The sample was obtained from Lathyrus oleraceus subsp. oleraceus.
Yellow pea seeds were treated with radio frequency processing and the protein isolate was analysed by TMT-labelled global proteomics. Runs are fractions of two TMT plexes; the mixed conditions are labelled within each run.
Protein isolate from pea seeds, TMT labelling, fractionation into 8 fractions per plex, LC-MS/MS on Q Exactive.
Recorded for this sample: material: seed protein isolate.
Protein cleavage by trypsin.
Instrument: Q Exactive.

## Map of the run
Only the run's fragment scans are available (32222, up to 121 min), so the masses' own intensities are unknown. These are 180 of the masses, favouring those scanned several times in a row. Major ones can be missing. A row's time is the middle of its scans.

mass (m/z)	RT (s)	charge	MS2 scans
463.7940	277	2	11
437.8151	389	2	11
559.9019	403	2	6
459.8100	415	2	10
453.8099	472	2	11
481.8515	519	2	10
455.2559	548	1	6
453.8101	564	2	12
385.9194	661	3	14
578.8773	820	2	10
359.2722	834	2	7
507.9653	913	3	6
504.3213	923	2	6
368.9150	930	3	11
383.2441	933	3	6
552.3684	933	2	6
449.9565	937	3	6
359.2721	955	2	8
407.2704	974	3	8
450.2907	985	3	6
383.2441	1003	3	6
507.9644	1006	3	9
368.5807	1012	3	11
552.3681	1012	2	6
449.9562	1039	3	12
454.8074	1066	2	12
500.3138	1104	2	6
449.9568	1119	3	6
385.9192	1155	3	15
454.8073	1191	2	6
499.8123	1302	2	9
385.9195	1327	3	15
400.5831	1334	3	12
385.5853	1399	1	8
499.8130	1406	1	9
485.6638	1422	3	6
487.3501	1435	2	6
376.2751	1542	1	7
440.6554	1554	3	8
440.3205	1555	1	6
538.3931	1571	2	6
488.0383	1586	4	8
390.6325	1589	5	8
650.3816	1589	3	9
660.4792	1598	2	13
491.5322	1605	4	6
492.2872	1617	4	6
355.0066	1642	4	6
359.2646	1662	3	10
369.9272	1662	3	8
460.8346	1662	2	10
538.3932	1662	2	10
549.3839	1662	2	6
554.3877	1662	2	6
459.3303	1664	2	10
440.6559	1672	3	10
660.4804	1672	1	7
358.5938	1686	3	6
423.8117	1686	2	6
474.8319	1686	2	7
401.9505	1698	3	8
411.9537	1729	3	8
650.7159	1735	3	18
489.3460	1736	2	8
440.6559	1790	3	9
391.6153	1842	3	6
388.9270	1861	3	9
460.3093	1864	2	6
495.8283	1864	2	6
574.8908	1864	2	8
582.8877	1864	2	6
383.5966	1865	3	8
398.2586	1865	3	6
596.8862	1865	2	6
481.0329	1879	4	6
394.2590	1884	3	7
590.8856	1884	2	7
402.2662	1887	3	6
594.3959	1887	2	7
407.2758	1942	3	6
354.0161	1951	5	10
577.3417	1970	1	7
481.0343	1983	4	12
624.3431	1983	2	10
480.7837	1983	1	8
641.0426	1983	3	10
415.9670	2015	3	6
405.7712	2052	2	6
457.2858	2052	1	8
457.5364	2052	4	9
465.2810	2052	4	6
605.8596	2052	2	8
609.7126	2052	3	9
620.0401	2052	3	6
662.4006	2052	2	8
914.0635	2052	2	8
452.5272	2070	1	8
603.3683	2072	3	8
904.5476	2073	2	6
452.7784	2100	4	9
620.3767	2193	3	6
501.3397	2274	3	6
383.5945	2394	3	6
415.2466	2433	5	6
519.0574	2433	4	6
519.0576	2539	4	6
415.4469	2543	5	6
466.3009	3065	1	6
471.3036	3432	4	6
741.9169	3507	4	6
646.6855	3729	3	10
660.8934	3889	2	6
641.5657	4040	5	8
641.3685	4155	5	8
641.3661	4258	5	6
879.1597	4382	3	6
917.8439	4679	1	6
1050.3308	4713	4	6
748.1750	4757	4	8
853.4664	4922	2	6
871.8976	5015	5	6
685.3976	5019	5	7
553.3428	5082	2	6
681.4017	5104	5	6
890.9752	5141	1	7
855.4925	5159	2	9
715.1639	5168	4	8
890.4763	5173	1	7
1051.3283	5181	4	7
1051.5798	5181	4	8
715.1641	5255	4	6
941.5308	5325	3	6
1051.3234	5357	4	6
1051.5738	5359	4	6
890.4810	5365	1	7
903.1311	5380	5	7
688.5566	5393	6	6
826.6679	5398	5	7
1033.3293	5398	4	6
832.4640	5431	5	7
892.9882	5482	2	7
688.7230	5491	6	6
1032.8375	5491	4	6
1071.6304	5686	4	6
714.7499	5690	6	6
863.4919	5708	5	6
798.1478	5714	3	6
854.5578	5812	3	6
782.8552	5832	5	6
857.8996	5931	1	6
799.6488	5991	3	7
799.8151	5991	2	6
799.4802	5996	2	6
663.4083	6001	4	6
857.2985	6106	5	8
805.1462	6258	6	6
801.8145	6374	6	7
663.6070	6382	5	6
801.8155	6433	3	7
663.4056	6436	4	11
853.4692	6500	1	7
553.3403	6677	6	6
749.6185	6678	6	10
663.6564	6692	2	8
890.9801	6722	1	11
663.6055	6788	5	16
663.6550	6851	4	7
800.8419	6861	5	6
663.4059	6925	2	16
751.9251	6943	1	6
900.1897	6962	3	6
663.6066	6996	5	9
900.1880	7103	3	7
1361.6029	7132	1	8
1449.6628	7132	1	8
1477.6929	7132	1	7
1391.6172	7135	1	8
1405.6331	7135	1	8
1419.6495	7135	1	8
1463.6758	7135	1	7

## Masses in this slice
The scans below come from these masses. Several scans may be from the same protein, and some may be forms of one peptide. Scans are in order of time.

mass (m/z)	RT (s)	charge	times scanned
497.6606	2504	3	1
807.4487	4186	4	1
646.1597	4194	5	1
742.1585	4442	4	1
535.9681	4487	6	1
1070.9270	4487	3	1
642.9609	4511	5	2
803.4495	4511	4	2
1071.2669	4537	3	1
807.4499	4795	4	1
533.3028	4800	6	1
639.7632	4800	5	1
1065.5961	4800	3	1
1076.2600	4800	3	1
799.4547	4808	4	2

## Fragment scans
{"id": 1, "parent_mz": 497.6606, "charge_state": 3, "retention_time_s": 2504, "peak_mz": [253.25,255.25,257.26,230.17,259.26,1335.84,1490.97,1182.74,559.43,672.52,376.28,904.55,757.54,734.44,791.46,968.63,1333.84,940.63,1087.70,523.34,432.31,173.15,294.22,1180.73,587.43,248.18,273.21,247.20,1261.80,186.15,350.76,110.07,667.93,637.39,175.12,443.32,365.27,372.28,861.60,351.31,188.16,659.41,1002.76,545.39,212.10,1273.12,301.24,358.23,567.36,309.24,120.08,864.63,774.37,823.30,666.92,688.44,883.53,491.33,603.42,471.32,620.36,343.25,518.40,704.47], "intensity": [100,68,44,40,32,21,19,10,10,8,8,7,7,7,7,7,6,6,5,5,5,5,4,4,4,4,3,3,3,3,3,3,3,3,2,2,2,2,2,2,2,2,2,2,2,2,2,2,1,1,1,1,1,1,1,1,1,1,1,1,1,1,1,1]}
Assigned peaks: Imm-F at 120.08 | intact tag at 230.17 | b1^2 at 294.22 | b2^2 at 350.76 | y1 at 376.28 | y2 at 523.34 | a1 at 559.43 | b1 at 587.43 | y3-NH3 at 620.36 | y3 at 637.39 | a2 at 672.52 | y4 at 734.44 | b3 at 757.54 | y5 at 791.46 | y6 at 904.55 | a5 at 940.63 | b5 at 968.63 | prec at 1490.97
Peptide matches:
1) (tmt)-K(tmt)LGPNFK(tmt), very high

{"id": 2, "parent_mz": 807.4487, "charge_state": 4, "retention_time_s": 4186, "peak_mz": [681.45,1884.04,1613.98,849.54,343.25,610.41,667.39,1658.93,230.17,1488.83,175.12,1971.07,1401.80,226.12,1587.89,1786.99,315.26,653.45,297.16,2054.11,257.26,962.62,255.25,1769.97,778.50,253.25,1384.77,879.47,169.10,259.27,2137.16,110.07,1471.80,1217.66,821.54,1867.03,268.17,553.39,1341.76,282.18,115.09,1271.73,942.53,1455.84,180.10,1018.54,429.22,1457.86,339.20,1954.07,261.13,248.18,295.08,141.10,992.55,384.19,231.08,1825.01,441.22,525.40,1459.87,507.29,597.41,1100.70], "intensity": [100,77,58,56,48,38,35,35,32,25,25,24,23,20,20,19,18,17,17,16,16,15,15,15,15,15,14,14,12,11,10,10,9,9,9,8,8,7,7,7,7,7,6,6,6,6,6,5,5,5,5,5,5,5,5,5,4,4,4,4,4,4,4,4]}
Assigned peaks: Imm-H at 110.07 | internal AP-CO at 141.10 | internal AP at 169.10 | y1 at 175.12 | internal PQ at 226.12 | intact tag at 230.17 | internal LM(ox) at 261.13 | internal PLG at 268.17 | internal PAL at 282.18 | internal M(ox)M(ox) at 295.08 | internal PQA at 297.16 | a1 at 315.26 | internal PLGA at 339.20 | b1 at 343.25 | internal SPQA at 384.19 | internal PALM(ox) at 429.22 | y3 at 441.22 | internal PLGAPA at 507.29 | a3 at 525.40 | b3 at 553.39 | b4 at 610.41 | a5 at 653.45 | y5 at 667.39 | b5 at 681.45 | b6 at 778.50 | a7 at 821.54 | b7 at 849.54 | y7 at 879.47 | y17^2 at 942.53 | b8 at 962.62 | y8-NH3 at 1018.54 | y12-NH3 at 1384.77 | y12 at 1401.80 | y13-NH3 at 1471.80 | y13 at 1488.83 | y14 at 1587.89 | y15 at 1658.93 | y16-NH3 at 1769.97 | y16 at 1786.99 | y17-NH3 at 1867.03 | y17 at 1884.04 | y18-NH3 at 1954.07 | y18 at 1971.07 | y19-CH4SO at 2054.11
Peptide matches:
1) (tmt)-LPLGAPALM(ox)M(ox)SPQAVSPGLVRPDLLHER, very high

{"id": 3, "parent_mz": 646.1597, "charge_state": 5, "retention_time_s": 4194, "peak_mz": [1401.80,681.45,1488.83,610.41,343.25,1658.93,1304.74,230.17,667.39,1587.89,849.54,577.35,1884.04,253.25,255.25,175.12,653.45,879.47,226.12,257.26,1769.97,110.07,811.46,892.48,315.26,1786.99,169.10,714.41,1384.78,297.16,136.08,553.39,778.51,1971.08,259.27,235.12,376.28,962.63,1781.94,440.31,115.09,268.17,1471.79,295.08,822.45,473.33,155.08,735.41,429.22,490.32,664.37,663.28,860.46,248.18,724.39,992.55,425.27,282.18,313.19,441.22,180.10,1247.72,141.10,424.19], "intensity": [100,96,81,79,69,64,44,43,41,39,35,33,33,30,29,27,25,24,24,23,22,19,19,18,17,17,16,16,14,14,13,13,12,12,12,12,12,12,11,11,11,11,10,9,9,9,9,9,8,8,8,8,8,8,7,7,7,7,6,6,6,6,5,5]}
Same neutral mass as scan 2, at another charge and at about the same time. Shared peaks include that scan's y7, y12, y13, y14, y15, y16, y17 and y18.
Assigned peaks: Imm-H at 110.07 | internal AP-CO at 141.10 | internal PG at 155.08 | internal AP at 169.10 | y1 at 175.12 | internal PQ at 226.12 | intact tag at 230.17 | internal PLG at 268.17 | internal PAL at 282.18 | internal M(ox)M(ox) at 295.08 | internal PQA at 297.16 | a1 at 315.26 | b1 at 343.25 | y3-NH3 at 424.19 | internal PALM(ox) at 429.22 | b2 at 440.31 | y3 at 441.22 | b3 at 553.39 | b4 at 610.41 | a5 at 653.45 | internal PALM(ox)M(ox)S at 663.28 | y5 at 667.39 | b5 at 681.45 | b6 at 778.51 | b7 at 849.54 | y7 at 879.47 | b8 at 962.63 | y10 at 1247.72 | y11 at 1304.74 | y12-NH3 at 1384.78 | y12 at 1401.80 | y13-NH3 at 1471.79 | y13 at 1488.83 | y14 at 1587.89 | y15 at 1658.93 | y16-NH3 at 1769.97 | y16 at 1786.99 | y17 at 1884.04 | y18 at 1971.08
Peptide matches:
1) (tmt)-LPLGAPALM(ox)M(ox)SPQAVSPGLVRPDLLHER, very high

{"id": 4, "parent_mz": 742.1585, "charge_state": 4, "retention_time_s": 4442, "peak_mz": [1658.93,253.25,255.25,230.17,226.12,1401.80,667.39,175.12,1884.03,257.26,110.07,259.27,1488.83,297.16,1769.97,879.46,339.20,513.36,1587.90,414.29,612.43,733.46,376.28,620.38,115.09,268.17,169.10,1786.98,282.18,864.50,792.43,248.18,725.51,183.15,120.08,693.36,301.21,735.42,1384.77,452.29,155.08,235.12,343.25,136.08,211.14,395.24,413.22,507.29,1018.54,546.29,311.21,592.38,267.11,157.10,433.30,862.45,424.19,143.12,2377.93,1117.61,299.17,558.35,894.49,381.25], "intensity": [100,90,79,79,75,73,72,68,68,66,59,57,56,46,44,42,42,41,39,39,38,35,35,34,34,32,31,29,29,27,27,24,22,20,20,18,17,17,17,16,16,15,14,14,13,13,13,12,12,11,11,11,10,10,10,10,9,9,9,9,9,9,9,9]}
Compared with scan 3, the neutral mass is about 261.16 Da lighter. The peaks in common include that scan's y5, y7, y12, y13, y14, y15, y16 and y17.
Assigned peaks: Imm-H at 110.07 | internal PG at 155.08 | internal AP at 169.10 | y1 at 175.12 | a2 at 183.15 | b2 at 211.14 | internal PQ at 226.12 | internal HE at 267.11 | internal PLG at 268.17 | internal PAL at 282.18 | internal PQA at 297.16 | internal QAV at 299.17 | internal PLGA at 339.20 | b4 at 381.25 | internal PALM at 413.22 | y3-NH3 at 424.19 | b5 at 452.29 | internal PLGAPA at 507.29 | a7 at 592.38 | b7 at 620.38 | y5 at 667.39 | b8 at 733.46 | y24^3 at 862.45 | b9 at 864.50 | y7 at 879.46 | y8-NH3 at 1018.54 | y9-NH3 at 1117.61 | y12-NH3 at 1384.77 | y12 at 1401.80 | y13 at 1488.83 | y14 at 1587.90 | y15 at 1658.93 | y16-NH3 at 1769.97 | y16 at 1786.98 | y17 at 1884.03
Peptide matches:
1) LPLGAPALMMSPQAVSPGLVRPDLLHER, very high

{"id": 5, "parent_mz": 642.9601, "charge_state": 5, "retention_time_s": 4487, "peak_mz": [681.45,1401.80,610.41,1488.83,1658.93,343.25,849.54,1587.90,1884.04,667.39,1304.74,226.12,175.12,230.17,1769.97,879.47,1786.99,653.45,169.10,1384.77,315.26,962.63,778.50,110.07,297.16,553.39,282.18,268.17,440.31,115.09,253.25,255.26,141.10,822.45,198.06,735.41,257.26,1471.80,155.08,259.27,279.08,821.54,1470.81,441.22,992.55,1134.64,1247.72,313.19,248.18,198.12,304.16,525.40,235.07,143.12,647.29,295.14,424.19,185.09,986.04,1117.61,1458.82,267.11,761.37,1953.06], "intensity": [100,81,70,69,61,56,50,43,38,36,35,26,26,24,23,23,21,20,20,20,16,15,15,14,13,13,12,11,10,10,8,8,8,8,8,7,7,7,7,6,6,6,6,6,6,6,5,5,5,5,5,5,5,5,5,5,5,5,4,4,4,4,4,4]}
Relative to scan 3, the neutral mass is about 16.00 Da lighter. Shared peaks include scan 3's y10, y11, y12, y13, y14, y15, y16 and y17.
Assigned peaks: Imm-H at 110.07 | internal AP-CO at 141.10 | internal PG at 155.08 | internal AP at 169.10 | y1 at 175.12 | internal SP at 185.09 | internal PQ-CO at 198.12 | internal PQ at 226.12 | intact tag at 230.17 | internal M(ox)S at 235.07 | internal HE at 267.11 | internal PLG at 268.17 | internal MM(ox) at 279.08 | internal PAL at 282.18 | internal PQA at 297.16 | y2 at 304.16 | a1 at 315.26 | b1 at 343.25 | y3-NH3 at 424.19 | b2 at 440.31 | y3 at 441.22 | a3 at 525.40 | b3 at 553.39 | b4 at 610.41 | internal PALMM(ox)S at 647.29 | a5 at 653.45 | y5 at 667.39 | b5 at 681.45 | b6 at 778.50 | a7 at 821.54 | b7 at 849.54 | y7 at 879.47 | b8 at 962.63 | y18^2 at 986.04 | y9-NH3 at 1117.61 | y9 at 1134.64 | y10 at 1247.72 | y11 at 1304.74 | y12-NH3 at 1384.77 | y12 at 1401.80 | y13-H2O at 1470.81 | y13-NH3 at 1471.80 | y13 at 1488.83 | y14 at 1587.90 | y15 at 1658.93 | y16-NH3 at 1769.97 | y16 at 1786.99 | y17 at 1884.04 | y18-H2O at 1953.06
Peptide matches:
1) (tmt)-LPLGAPALMM(ox)SPQAVSPGLVRPDLLHER, low
2) (tmt)-LPLGAPALM(ox)MSPQAVSPGLVRPDLLHER, low

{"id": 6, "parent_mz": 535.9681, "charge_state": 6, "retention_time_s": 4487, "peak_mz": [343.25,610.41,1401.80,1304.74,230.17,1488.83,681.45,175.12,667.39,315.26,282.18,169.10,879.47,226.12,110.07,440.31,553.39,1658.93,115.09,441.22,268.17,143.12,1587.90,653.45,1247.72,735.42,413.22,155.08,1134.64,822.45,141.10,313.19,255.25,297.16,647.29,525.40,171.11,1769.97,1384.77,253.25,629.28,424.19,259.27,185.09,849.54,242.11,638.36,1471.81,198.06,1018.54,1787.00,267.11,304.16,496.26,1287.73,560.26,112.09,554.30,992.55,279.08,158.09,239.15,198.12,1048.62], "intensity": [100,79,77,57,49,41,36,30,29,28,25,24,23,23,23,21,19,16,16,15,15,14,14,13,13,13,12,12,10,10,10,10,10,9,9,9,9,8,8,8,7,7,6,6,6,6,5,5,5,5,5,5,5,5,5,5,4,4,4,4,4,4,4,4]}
Against scan 3, this peptide measures about 16.00 Da lighter. Shared peaks include that scan's y7, y10, y11, y12, y13, y14, y15 and y16.
Assigned peaks: Imm-H at 110.07 | Imm-R-NH3 at 112.09 | internal AP-CO at 141.10 | internal LG-CO at 143.12 | internal PG at 155.08 | y1-NH3 at 158.09 | internal AP at 169.10 | internal LG at 171.11 | y1 at 175.12 | internal SP at 185.09 | internal PQ-CO at 198.12 | internal PQ at 226.12 | intact tag at 230.17 | internal SPG at 242.11 | internal HE at 267.11 | internal PLG at 268.17 | internal M(ox)M at 279.08 | internal PAL at 282.18 | internal PQA at 297.16 | y2 at 304.16 | a1 at 315.26 | b1 at 343.25 | y3-NH3 at 424.19 | b2 at 440.31 | y3 at 441.22 | a3 at 525.40 | b3 at 553.39 | y4 at 554.30 | internal PALM(ox)M at 560.26 | b4 at 610.41 | internal PALM(ox)MS at 647.29 | a5 at 653.45 | y5 at 667.39 | b5 at 681.45 | b7 at 849.54 | y7 at 879.47 | y8-NH3 at 1018.54 | y9 at 1134.64 | y10 at 1247.72 | y11 at 1304.74 | y12-NH3 at 1384.77 | y12 at 1401.80 | y13-NH3 at 1471.81 | y13 at 1488.83 | y14 at 1587.90 | y15 at 1658.93 | y16-NH3 at 1769.97 | y16 at 1787.00
Peptide matches:
1) (tmt)-LPLGAPALM(ox)MSPQAVSPGLVRPDLLHER, low
2) (tmt)-LPLGAPALMM(ox)SPQAVSPGLVRPDLLHER, low

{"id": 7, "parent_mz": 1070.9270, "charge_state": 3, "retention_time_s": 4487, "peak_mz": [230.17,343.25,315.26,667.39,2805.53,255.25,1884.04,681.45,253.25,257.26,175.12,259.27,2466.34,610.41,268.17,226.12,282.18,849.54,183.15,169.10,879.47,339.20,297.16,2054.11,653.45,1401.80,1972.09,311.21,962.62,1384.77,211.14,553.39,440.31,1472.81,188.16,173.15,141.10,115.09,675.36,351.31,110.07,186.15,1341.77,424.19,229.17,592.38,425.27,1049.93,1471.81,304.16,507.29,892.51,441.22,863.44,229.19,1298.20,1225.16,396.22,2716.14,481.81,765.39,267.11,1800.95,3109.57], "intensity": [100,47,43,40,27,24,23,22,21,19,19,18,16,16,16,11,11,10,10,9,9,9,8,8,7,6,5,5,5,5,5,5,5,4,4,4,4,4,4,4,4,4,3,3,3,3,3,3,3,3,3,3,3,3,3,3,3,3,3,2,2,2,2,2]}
Relative to scan 3, the neutral mass is about 16.00 Da lighter. The peaks in common include scan 3's b7, b8, y1, y3, y5, y7, y12 and y17.
Assigned peaks: Imm-H at 110.07 | internal AP-CO at 141.10 | internal AP at 169.10 | y1 at 175.12 | internal PL-CO at 183.15 | internal PL at 211.14 | internal PQ at 226.12 | intact tag at 230.17 | internal HE at 267.11 | internal PLG at 268.17 | internal PAL at 282.18 | internal PQA at 297.16 | y2 at 304.16 | a1 at 315.26 | internal PLGA at 339.20 | b1 at 343.25 | internal PQAV at 396.22 | y3-NH3 at 424.19 | b2 at 440.31 | y3 at 441.22 | internal PLGAPA at 507.29 | b3 at 553.39 | b4 at 610.41 | a5 at 653.45 | y5 at 667.39 | b5 at 681.45 | y6-NH3 at 765.39 | b7 at 849.54 | y7 at 879.47 | b8 at 962.62 | y12-NH3 at 1384.77 | y12 at 1401.80 | y13-NH3 at 1471.81 | y13-NH3 iso1 at 1472.81 | y17 at 1884.04 | y23-CH4SO at 2466.34
Peptide matches:
1) (tmt)-LPLGAPALM(ox)MSPQAVSPGLVRPDLLHER, low
2) (tmt)-LPLGAPALMM(ox)SPQAVSPGLVRPDLLHER, low

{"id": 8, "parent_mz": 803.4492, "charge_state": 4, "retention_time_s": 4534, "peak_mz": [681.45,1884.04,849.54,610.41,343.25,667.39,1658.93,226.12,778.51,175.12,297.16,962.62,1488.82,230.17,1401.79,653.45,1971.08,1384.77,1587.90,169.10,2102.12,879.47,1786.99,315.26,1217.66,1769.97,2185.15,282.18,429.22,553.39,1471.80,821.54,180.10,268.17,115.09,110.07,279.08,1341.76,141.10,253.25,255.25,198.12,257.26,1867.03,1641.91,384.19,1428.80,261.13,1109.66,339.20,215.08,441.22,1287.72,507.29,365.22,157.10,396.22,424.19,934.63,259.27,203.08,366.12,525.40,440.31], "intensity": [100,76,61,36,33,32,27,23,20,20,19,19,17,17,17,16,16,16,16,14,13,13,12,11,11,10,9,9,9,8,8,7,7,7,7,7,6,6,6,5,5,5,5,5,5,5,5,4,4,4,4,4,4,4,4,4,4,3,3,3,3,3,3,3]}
Against scan 3, the neutral mass is about 15.99 Da lighter. Recurring here: that scan's y7, y12, y13, y14, y15, y16, y17 and y18.
Assigned peaks: Imm-H at 110.07 | internal AP-CO at 141.10 | internal AP at 169.10 | y1 at 175.12 | internal PQ-CO at 198.12 | internal PQ at 226.12 | intact tag at 230.17 | internal LM(ox) at 261.13 | internal PLG at 268.17 | internal M(ox)M at 279.08 | internal PAL at 282.18 | internal PQA at 297.16 | a1 at 315.26 | internal PLGA at 339.20 | b1 at 343.25 | internal M(ox)MS at 366.12 | internal SPQA at 384.19 | internal PQAV at 396.22 | y3-NH3 at 424.19 | internal PALM(ox) at 429.22 | b2 at 440.31 | y3 at 441.22 | internal PLGAPA at 507.29 | a3 at 525.40 | b3 at 553.39 | b4 at 610.41 | a5 at 653.45 | y5 at 667.39 | b5 at 681.45 | b6 at 778.51 | a7 at 821.54 | b7 at 849.54 | y7 at 879.47 | a8 at 934.63 | b8 at 962.62 | b9 at 1109.66 | y11-NH3 at 1287.72 | y12-NH3 at 1384.77 | y12 at 1401.79 | y13-NH3 at 1471.80 | y13 at 1488.82 | y14 at 1587.90 | y15-NH3 at 1641.91 | y15 at 1658.93 | y16-NH3 at 1769.97 | y16 at 1786.99 | y17-NH3 at 1867.03 | y17 at 1884.04 | y18 at 1971.08 | y19 at 2102.12 | y20-CH4SO at 2185.15
Peptide matches:
1) (tmt)-LPLGAPALM(ox)MSPQAVSPGLVRPDLLHER, high

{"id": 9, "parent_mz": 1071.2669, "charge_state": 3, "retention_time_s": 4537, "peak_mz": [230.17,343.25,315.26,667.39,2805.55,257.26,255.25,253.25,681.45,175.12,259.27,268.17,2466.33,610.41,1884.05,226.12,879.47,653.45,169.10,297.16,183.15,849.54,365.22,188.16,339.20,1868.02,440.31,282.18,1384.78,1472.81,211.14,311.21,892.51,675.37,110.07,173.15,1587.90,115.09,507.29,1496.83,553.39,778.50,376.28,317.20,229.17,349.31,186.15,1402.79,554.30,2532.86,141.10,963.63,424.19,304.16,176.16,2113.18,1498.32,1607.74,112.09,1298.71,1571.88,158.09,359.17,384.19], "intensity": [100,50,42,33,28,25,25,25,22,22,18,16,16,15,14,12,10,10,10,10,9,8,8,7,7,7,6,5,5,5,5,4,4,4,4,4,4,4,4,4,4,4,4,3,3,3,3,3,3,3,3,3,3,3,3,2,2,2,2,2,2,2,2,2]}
Assigned peaks: Imm-H at 110.07 | Imm-R-NH3 at 112.09 | y1-NH3 at 158.09 | y1 at 175.12 | internal GAP at 226.12 | intact tag at 230.17 | internal PLG at 268.17 | internal PAL at 282.18 | internal PQA at 297.16 | y2 at 304.16 | a1 at 315.26 | internal PLGA at 339.20 | b1 at 343.25 | internal SPQA at 384.19 | y3-NH3 at 424.19 | b2 at 440.31 | internal PLGAPA at 507.29 | b3 at 553.39 | y4 at 554.30 | b4 at 610.41 | a5 at 653.45 | y5 at 667.39 | b5 at 681.45 | b6 at 778.50 | b7 at 849.54 | y7 at 879.47 | y14 at 1587.90 | y17 at 1884.05 | y23-CH4SO at 2466.33
Peptide matches:
1) (tmt)-LPLGAPALM(ox)MSPQAVSPGLVRPDLLHER at M+1, low
2) (tmt)-LPLGAPALMM(ox)SPQAVSPGLVRPDLLHER at M+1, very low

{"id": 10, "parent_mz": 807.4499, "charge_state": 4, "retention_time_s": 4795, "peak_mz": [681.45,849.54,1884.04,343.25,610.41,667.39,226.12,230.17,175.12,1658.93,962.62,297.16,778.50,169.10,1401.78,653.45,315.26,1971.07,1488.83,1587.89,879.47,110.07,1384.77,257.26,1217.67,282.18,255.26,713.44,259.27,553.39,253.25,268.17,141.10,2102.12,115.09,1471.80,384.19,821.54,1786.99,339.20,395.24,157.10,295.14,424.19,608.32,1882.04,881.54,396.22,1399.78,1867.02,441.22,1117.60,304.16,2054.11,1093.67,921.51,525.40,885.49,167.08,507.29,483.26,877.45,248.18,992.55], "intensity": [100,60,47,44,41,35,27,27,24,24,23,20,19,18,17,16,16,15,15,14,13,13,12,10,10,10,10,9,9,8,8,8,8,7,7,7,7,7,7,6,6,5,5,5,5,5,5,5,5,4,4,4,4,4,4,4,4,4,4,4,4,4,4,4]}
Same precursor as scan 2, but 10 min later. Shared peaks include that scan's y7, y12, y13, y14, y15, y16, y17 and y18.
Assigned peaks: Imm-H at 110.07 | internal AP-CO at 141.10 | internal AP at 169.10 | y1 at 175.12 | internal PQ at 226.12 | intact tag at 230.17 | internal PLG at 268.17 | internal PAL at 282.18 | internal PQA at 297.16 | y2 at 304.16 | a1 at 315.26 | internal PLGA at 339.20 | b1 at 343.25 | internal SPQA at 384.19 | internal PQAV at 396.22 | y3-NH3 at 424.19 | y3 at 441.22 | internal PQAVS at 483.26 | internal PLGAPA at 507.29 | a3 at 525.40 | b3 at 553.39 | b4 at 610.41 | a5 at 653.45 | y5 at 667.39 | b5 at 681.45 | b6 at 778.50 | a7 at 821.54 | b7 at 849.54 | y7 at 879.47 | y16-NH3^2 at 885.49 | b8 at 962.62 | y9-NH3 at 1117.60 | y12-NH3 at 1384.77 | y12 at 1401.78 | y13-NH3 at 1471.80 | y13 at 1488.83 | y14 at 1587.89 | y15 at 1658.93 | y16 at 1786.99 | y17-NH3 at 1867.02 | y17 at 1884.04 | y18 at 1971.07 | y19-CH4SO at 2054.11
Peptide matches:
1) (tmt)-LPLGAPALM(ox)M(ox)SPQAVSPGLVRPDLLHER, very high

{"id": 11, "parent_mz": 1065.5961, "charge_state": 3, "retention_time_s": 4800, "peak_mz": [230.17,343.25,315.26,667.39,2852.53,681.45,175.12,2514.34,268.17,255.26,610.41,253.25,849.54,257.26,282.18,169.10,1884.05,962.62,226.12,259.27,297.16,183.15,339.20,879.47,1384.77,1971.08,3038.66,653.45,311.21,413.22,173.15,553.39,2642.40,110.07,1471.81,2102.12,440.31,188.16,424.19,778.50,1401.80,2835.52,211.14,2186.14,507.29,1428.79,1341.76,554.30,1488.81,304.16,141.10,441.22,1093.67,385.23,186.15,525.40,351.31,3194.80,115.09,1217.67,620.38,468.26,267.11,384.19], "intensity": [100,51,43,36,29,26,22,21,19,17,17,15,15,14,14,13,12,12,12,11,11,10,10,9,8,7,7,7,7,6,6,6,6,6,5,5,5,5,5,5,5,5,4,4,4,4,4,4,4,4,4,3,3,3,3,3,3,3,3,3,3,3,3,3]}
Relative to scan 4, the neutral mass is about 229.16 Da heavier. Shared peaks include scan 4's y1, y5, y7, y12 and y17. Shifted by that mass: scan 4's b2 to 440.31, b4 to 610.41, b5 to 681.45, b7 to 849.54, b8 to 962.62.
Assigned peaks: Imm-H at 110.07 | internal AP-CO at 141.10 | internal AP at 169.10 | y1 at 175.12 | internal PL-CO at 183.15 | internal PL at 211.14 | internal PQ at 226.12 | intact tag at 230.17 | internal HE at 267.11 | internal PLG at 268.17 | internal PAL at 282.18 | internal PQA at 297.16 | y2 at 304.16 | a1 at 315.26 | internal PLGA at 339.20 | b1 at 343.25 | internal SPQA at 384.19 | internal PALM at 413.22 | y3-NH3 at 424.19 | b2 at 440.31 | y3 at 441.22 | internal PLGAPA at 507.29 | a3 at 525.40 | b3 at 553.39 | y4 at 554.30 | b4 at 610.41 | a5 at 653.45 | y5 at 667.39 | b5 at 681.45 | b6 at 778.50 | b7 at 849.54 | y7 at 879.47 | b8 at 962.62 | b9 at 1093.67 | y12-NH3 at 1384.77 | y12 at 1401.80 | y13-NH3 at 1471.81 | y17 at 1884.05 | y18 at 1971.08 | y19 at 2102.12 | y23 at 2514.34 | y25 at 2642.40 | y27-NH3 at 2835.52 | y27 at 2852.53
Peptide matches:
1) (tmt)-LPLGAPALMMSPQAVSPGLVRPDLLHER, very high

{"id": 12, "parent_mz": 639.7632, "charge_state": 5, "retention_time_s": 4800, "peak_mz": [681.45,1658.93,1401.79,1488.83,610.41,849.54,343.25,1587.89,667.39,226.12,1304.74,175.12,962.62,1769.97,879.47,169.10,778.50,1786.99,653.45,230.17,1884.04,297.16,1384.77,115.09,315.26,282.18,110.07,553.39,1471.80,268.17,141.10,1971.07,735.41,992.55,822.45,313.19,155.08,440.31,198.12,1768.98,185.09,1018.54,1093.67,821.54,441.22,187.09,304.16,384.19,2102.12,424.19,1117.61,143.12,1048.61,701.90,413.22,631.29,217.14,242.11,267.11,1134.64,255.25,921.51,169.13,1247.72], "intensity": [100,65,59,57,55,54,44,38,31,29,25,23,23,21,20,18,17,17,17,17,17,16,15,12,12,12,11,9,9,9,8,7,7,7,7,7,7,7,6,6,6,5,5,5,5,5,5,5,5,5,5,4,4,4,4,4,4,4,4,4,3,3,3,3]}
The same neutral mass as scan 11, at another charge and at about the same time. Shared peaks include scan 11's y2, y3, y5, y7, y12, y17, y18 and y19.
Assigned peaks: Imm-H at 110.07 | internal AP-CO at 141.10 | internal PG at 155.08 | internal AP at 169.10 | y1 at 175.12 | internal SP at 185.09 | internal PQ-CO at 198.12 | internal PQ at 226.12 | intact tag at 230.17 | internal SPG at 242.11 | internal HE at 267.11 | internal PLG at 268.17 | internal PAL at 282.18 | internal PQA at 297.16 | y2 at 304.16 | a1 at 315.26 | b1 at 343.25 | internal SPQA at 384.19 | internal PALM at 413.22 | y3-NH3 at 424.19 | b2 at 440.31 | y3 at 441.22 | b3 at 553.39 | b4 at 610.41 | internal PALMMS at 631.29 | a5 at 653.45 | y5 at 667.39 | b5 at 681.45 | b6 at 778.50 | a7 at 821.54 | b7 at 849.54 | y7 at 879.47 | b8 at 962.62 | y8-NH3 at 1018.54 | b9 at 1093.67 | y9-NH3 at 1117.61 | y9 at 1134.64 | y10 at 1247.72 | y11 at 1304.74 | y12-NH3 at 1384.77 | y12 at 1401.79 | y13-NH3 at 1471.80 | y13 at 1488.83 | y14 at 1587.89 | y15 at 1658.93 | y16-H2O at 1768.98 | y16-NH3 at 1769.97 | y16 at 1786.99 | y17 at 1884.04 | y18 at 1971.07 | y19 at 2102.12
Peptide matches:
1) (tmt)-LPLGAPALMMSPQAVSPGLVRPDLLHER, very high

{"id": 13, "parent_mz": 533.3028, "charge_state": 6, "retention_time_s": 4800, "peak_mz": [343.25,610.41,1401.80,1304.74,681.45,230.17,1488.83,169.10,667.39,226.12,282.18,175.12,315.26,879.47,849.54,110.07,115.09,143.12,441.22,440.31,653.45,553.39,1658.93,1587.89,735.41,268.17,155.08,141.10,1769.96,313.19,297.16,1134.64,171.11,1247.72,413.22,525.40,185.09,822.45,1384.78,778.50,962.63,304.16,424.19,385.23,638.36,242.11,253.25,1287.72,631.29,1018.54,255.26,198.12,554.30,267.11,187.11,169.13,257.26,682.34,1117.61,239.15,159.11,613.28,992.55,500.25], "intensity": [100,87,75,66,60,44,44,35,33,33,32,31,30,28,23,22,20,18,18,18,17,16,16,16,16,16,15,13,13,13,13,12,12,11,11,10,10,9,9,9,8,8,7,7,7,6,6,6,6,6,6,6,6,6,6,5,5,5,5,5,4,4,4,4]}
The same neutral mass as scan 12, in a different charge state and at about the same time. Shared peaks include scan 12's y7, y9, y10, y11, y12, y13, y14 and y15.
Assigned peaks: Imm-H at 110.07 | internal AP-CO at 141.10 | internal LG-CO at 143.12 | internal PG at 155.08 | internal VS-CO at 159.11 | internal AP at 169.10 | internal LG at 171.11 | y1 at 175.12 | internal SP at 185.09 | internal VS at 187.11 | internal PQ-CO at 198.12 | internal PQ at 226.12 | intact tag at 230.17 | internal SPG at 242.11 | internal HE at 267.11 | internal PLG at 268.17 | internal PAL at 282.18 | internal PQA at 297.16 | y2 at 304.16 | a1 at 315.26 | b1 at 343.25 | internal PALM at 413.22 | y3-NH3 at 424.19 | b2 at 440.31 | y3 at 441.22 | a3 at 525.40 | b3 at 553.39 | y4 at 554.30 | b4 at 610.41 | internal PALMMS at 631.29 | a5 at 653.45 | y5 at 667.39 | b5 at 681.45 | b6 at 778.50 | b7 at 849.54 | y7 at 879.47 | b8 at 962.63 | y8-NH3 at 1018.54 | y9-NH3 at 1117.61 | y9 at 1134.64 | y10 at 1247.72 | y11-NH3 at 1287.72 | y11 at 1304.74 | y12-NH3 at 1384.78 | y12 at 1401.80 | y13 at 1488.83 | y14 at 1587.89 | y15 at 1658.93 | y16-NH3 at 1769.96
Peptide matches:
1) (tmt)-LPLGAPALMMSPQAVSPGLVRPDLLHER, very high

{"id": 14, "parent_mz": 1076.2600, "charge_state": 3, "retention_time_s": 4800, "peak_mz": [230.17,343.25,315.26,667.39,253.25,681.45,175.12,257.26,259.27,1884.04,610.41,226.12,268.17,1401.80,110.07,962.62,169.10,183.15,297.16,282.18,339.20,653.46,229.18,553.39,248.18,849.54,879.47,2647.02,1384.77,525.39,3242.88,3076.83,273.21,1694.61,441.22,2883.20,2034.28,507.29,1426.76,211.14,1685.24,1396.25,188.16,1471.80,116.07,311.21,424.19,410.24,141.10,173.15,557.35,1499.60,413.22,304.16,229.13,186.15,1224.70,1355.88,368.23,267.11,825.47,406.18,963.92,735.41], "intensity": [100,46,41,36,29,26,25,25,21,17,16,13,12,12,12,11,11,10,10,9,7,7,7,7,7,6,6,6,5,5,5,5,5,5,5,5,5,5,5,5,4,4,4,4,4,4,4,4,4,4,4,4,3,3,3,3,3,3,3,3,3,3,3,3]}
Same neutral mass as scan 3, at another charge, but 10 min later. The peaks in common include scan 3's b7, b8, y1, y3, y5, y7, y12 and y17.
Assigned peaks: Imm-H at 110.07 | internal AP-CO at 141.10 | internal AP at 169.10 | y1 at 175.12 | internal PL-CO at 183.15 | internal PL at 211.14 | internal PQ at 226.12 | intact tag at 230.17 | internal HE at 267.11 | internal PLG at 268.17 | internal PAL at 282.18 | internal PQA at 297.16 | y2 at 304.16 | a1 at 315.26 | internal PLGA at 339.20 | b1 at 343.25 | y3-NH3 at 424.19 | y3 at 441.22 | internal PLGAPA at 507.29 | a3 at 525.39 | b3 at 553.39 | b4 at 610.41 | a5 at 653.46 | y5 at 667.39 | b5 at 681.45 | b7 at 849.54 | y7 at 879.47 | b8 at 962.62 | y12-NH3 at 1384.77 | y12 at 1401.80 | y13-NH3 at 1471.80 | y17 at 1884.04
Peptide matches:
1) (tmt)-LPLGAPALM(ox)M(ox)SPQAVSPGLVRPDLLHER, high

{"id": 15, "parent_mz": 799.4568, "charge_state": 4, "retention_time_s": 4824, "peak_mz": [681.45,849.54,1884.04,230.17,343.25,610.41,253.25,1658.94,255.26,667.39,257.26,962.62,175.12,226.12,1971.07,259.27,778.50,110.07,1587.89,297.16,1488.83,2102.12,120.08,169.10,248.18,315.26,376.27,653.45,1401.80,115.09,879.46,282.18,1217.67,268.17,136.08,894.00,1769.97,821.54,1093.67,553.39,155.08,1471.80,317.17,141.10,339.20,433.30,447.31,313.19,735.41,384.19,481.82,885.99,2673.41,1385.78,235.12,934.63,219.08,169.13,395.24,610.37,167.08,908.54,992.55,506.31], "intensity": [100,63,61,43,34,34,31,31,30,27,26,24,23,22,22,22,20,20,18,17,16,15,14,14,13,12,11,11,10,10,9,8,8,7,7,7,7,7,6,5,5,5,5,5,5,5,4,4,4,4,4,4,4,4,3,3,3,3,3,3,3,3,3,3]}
The same neutral mass as scan 12, in a different charge state and at about the same time. Recurring here: that scan's y7, y12, y13, y14, y15, y17, y18 and y19.
Assigned peaks: Imm-H at 110.07 | internal AP-CO at 141.10 | internal PG at 155.08 | internal AP at 169.10 | y1 at 175.12 | internal MS at 219.08 | internal PQ at 226.12 | intact tag at 230.17 | internal PLG at 268.17 | internal PAL at 282.18 | internal PQA at 297.16 | a1 at 315.26 | internal PLGA at 339.20 | b1 at 343.25 | internal SPQA at 384.19 | b3 at 553.39 | b4 at 610.41 | a5 at 653.45 | y5 at 667.39 | b5 at 681.45 | b6 at 778.50 | a7 at 821.54 | b7 at 849.54 | y7 at 879.46 | y16^2 at 894.00 | a8 at 934.63 | b8 at 962.62 | b9 at 1093.67 | y12 at 1401.80 | y13-NH3 at 1471.80 | y13 at 1488.83 | y14 at 1587.89 | y15 at 1658.94 | y16-NH3 at 1769.97 | y17 at 1884.04 | y18 at 1971.07 | y19 at 2102.12
Peptide matches:
1) (tmt)-LPLGAPALMMSPQAVSPGLVRPDLLHER, high

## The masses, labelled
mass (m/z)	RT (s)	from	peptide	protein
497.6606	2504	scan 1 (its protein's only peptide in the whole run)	(tmt)-K(tmt)LGPNFK(tmt)	Uncharacterized protein (A0A9D5AMH6) (rests on one peptide)
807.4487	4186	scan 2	(tmt)-LPLGAPALM(ox)M(ox)SPQAVSPGLVRPDLLHER	Oil body-associated protein 2A (A0A9D5BQ22)
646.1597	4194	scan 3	(tmt)-LPLGAPALM(ox)M(ox)SPQAVSPGLVRPDLLHER	Oil body-associated protein 2A (A0A9D5BQ22)
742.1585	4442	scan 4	LPLGAPALMMSPQAVSPGLVRPDLLHER	Oil body-associated protein 2A (A0A9D5BQ22)
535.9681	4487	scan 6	(tmt)-LPLGAPALM(ox)MSPQAVSPGLVRPDLLHER (site uncertain)	Oil body-associated protein 2A (A0A9D5BQ22)
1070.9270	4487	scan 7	(tmt)-LPLGAPALM(ox)MSPQAVSPGLVRPDLLHER (site uncertain)	Oil body-associated protein 2A (A0A9D5BQ22)
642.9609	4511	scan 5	(tmt)-LPLGAPALMM(ox)SPQAVSPGLVRPDLLHER (site uncertain)	Oil body-associated protein 2A (A0A9D5BQ22)
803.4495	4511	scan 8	(tmt)-LPLGAPALM(ox)MSPQAVSPGLVRPDLLHER	Oil body-associated protein 2A (A0A9D5BQ22)
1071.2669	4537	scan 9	(tmt)-LPLGAPALM(ox)MSPQAVSPGLVRPDLLHER at M+1 (site uncertain)	Oil body-associated protein 2A (A0A9D5BQ22)
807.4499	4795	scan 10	(tmt)-LPLGAPALM(ox)M(ox)SPQAVSPGLVRPDLLHER	Oil body-associated protein 2A (A0A9D5BQ22)
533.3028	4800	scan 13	(tmt)-LPLGAPALMMSPQAVSPGLVRPDLLHER	Oil body-associated protein 2A (A0A9D5BQ22)
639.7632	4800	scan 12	(tmt)-LPLGAPALMMSPQAVSPGLVRPDLLHER	Oil body-associated protein 2A (A0A9D5BQ22)
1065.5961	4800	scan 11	(tmt)-LPLGAPALMMSPQAVSPGLVRPDLLHER	Oil body-associated protein 2A (A0A9D5BQ22)
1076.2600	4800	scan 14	(tmt)-LPLGAPALM(ox)M(ox)SPQAVSPGLVRPDLLHER	Oil body-associated protein 2A (A0A9D5BQ22)
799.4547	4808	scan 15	(tmt)-LPLGAPALMMSPQAVSPGLVRPDLLHER	Oil body-associated protein 2A (A0A9D5BQ22)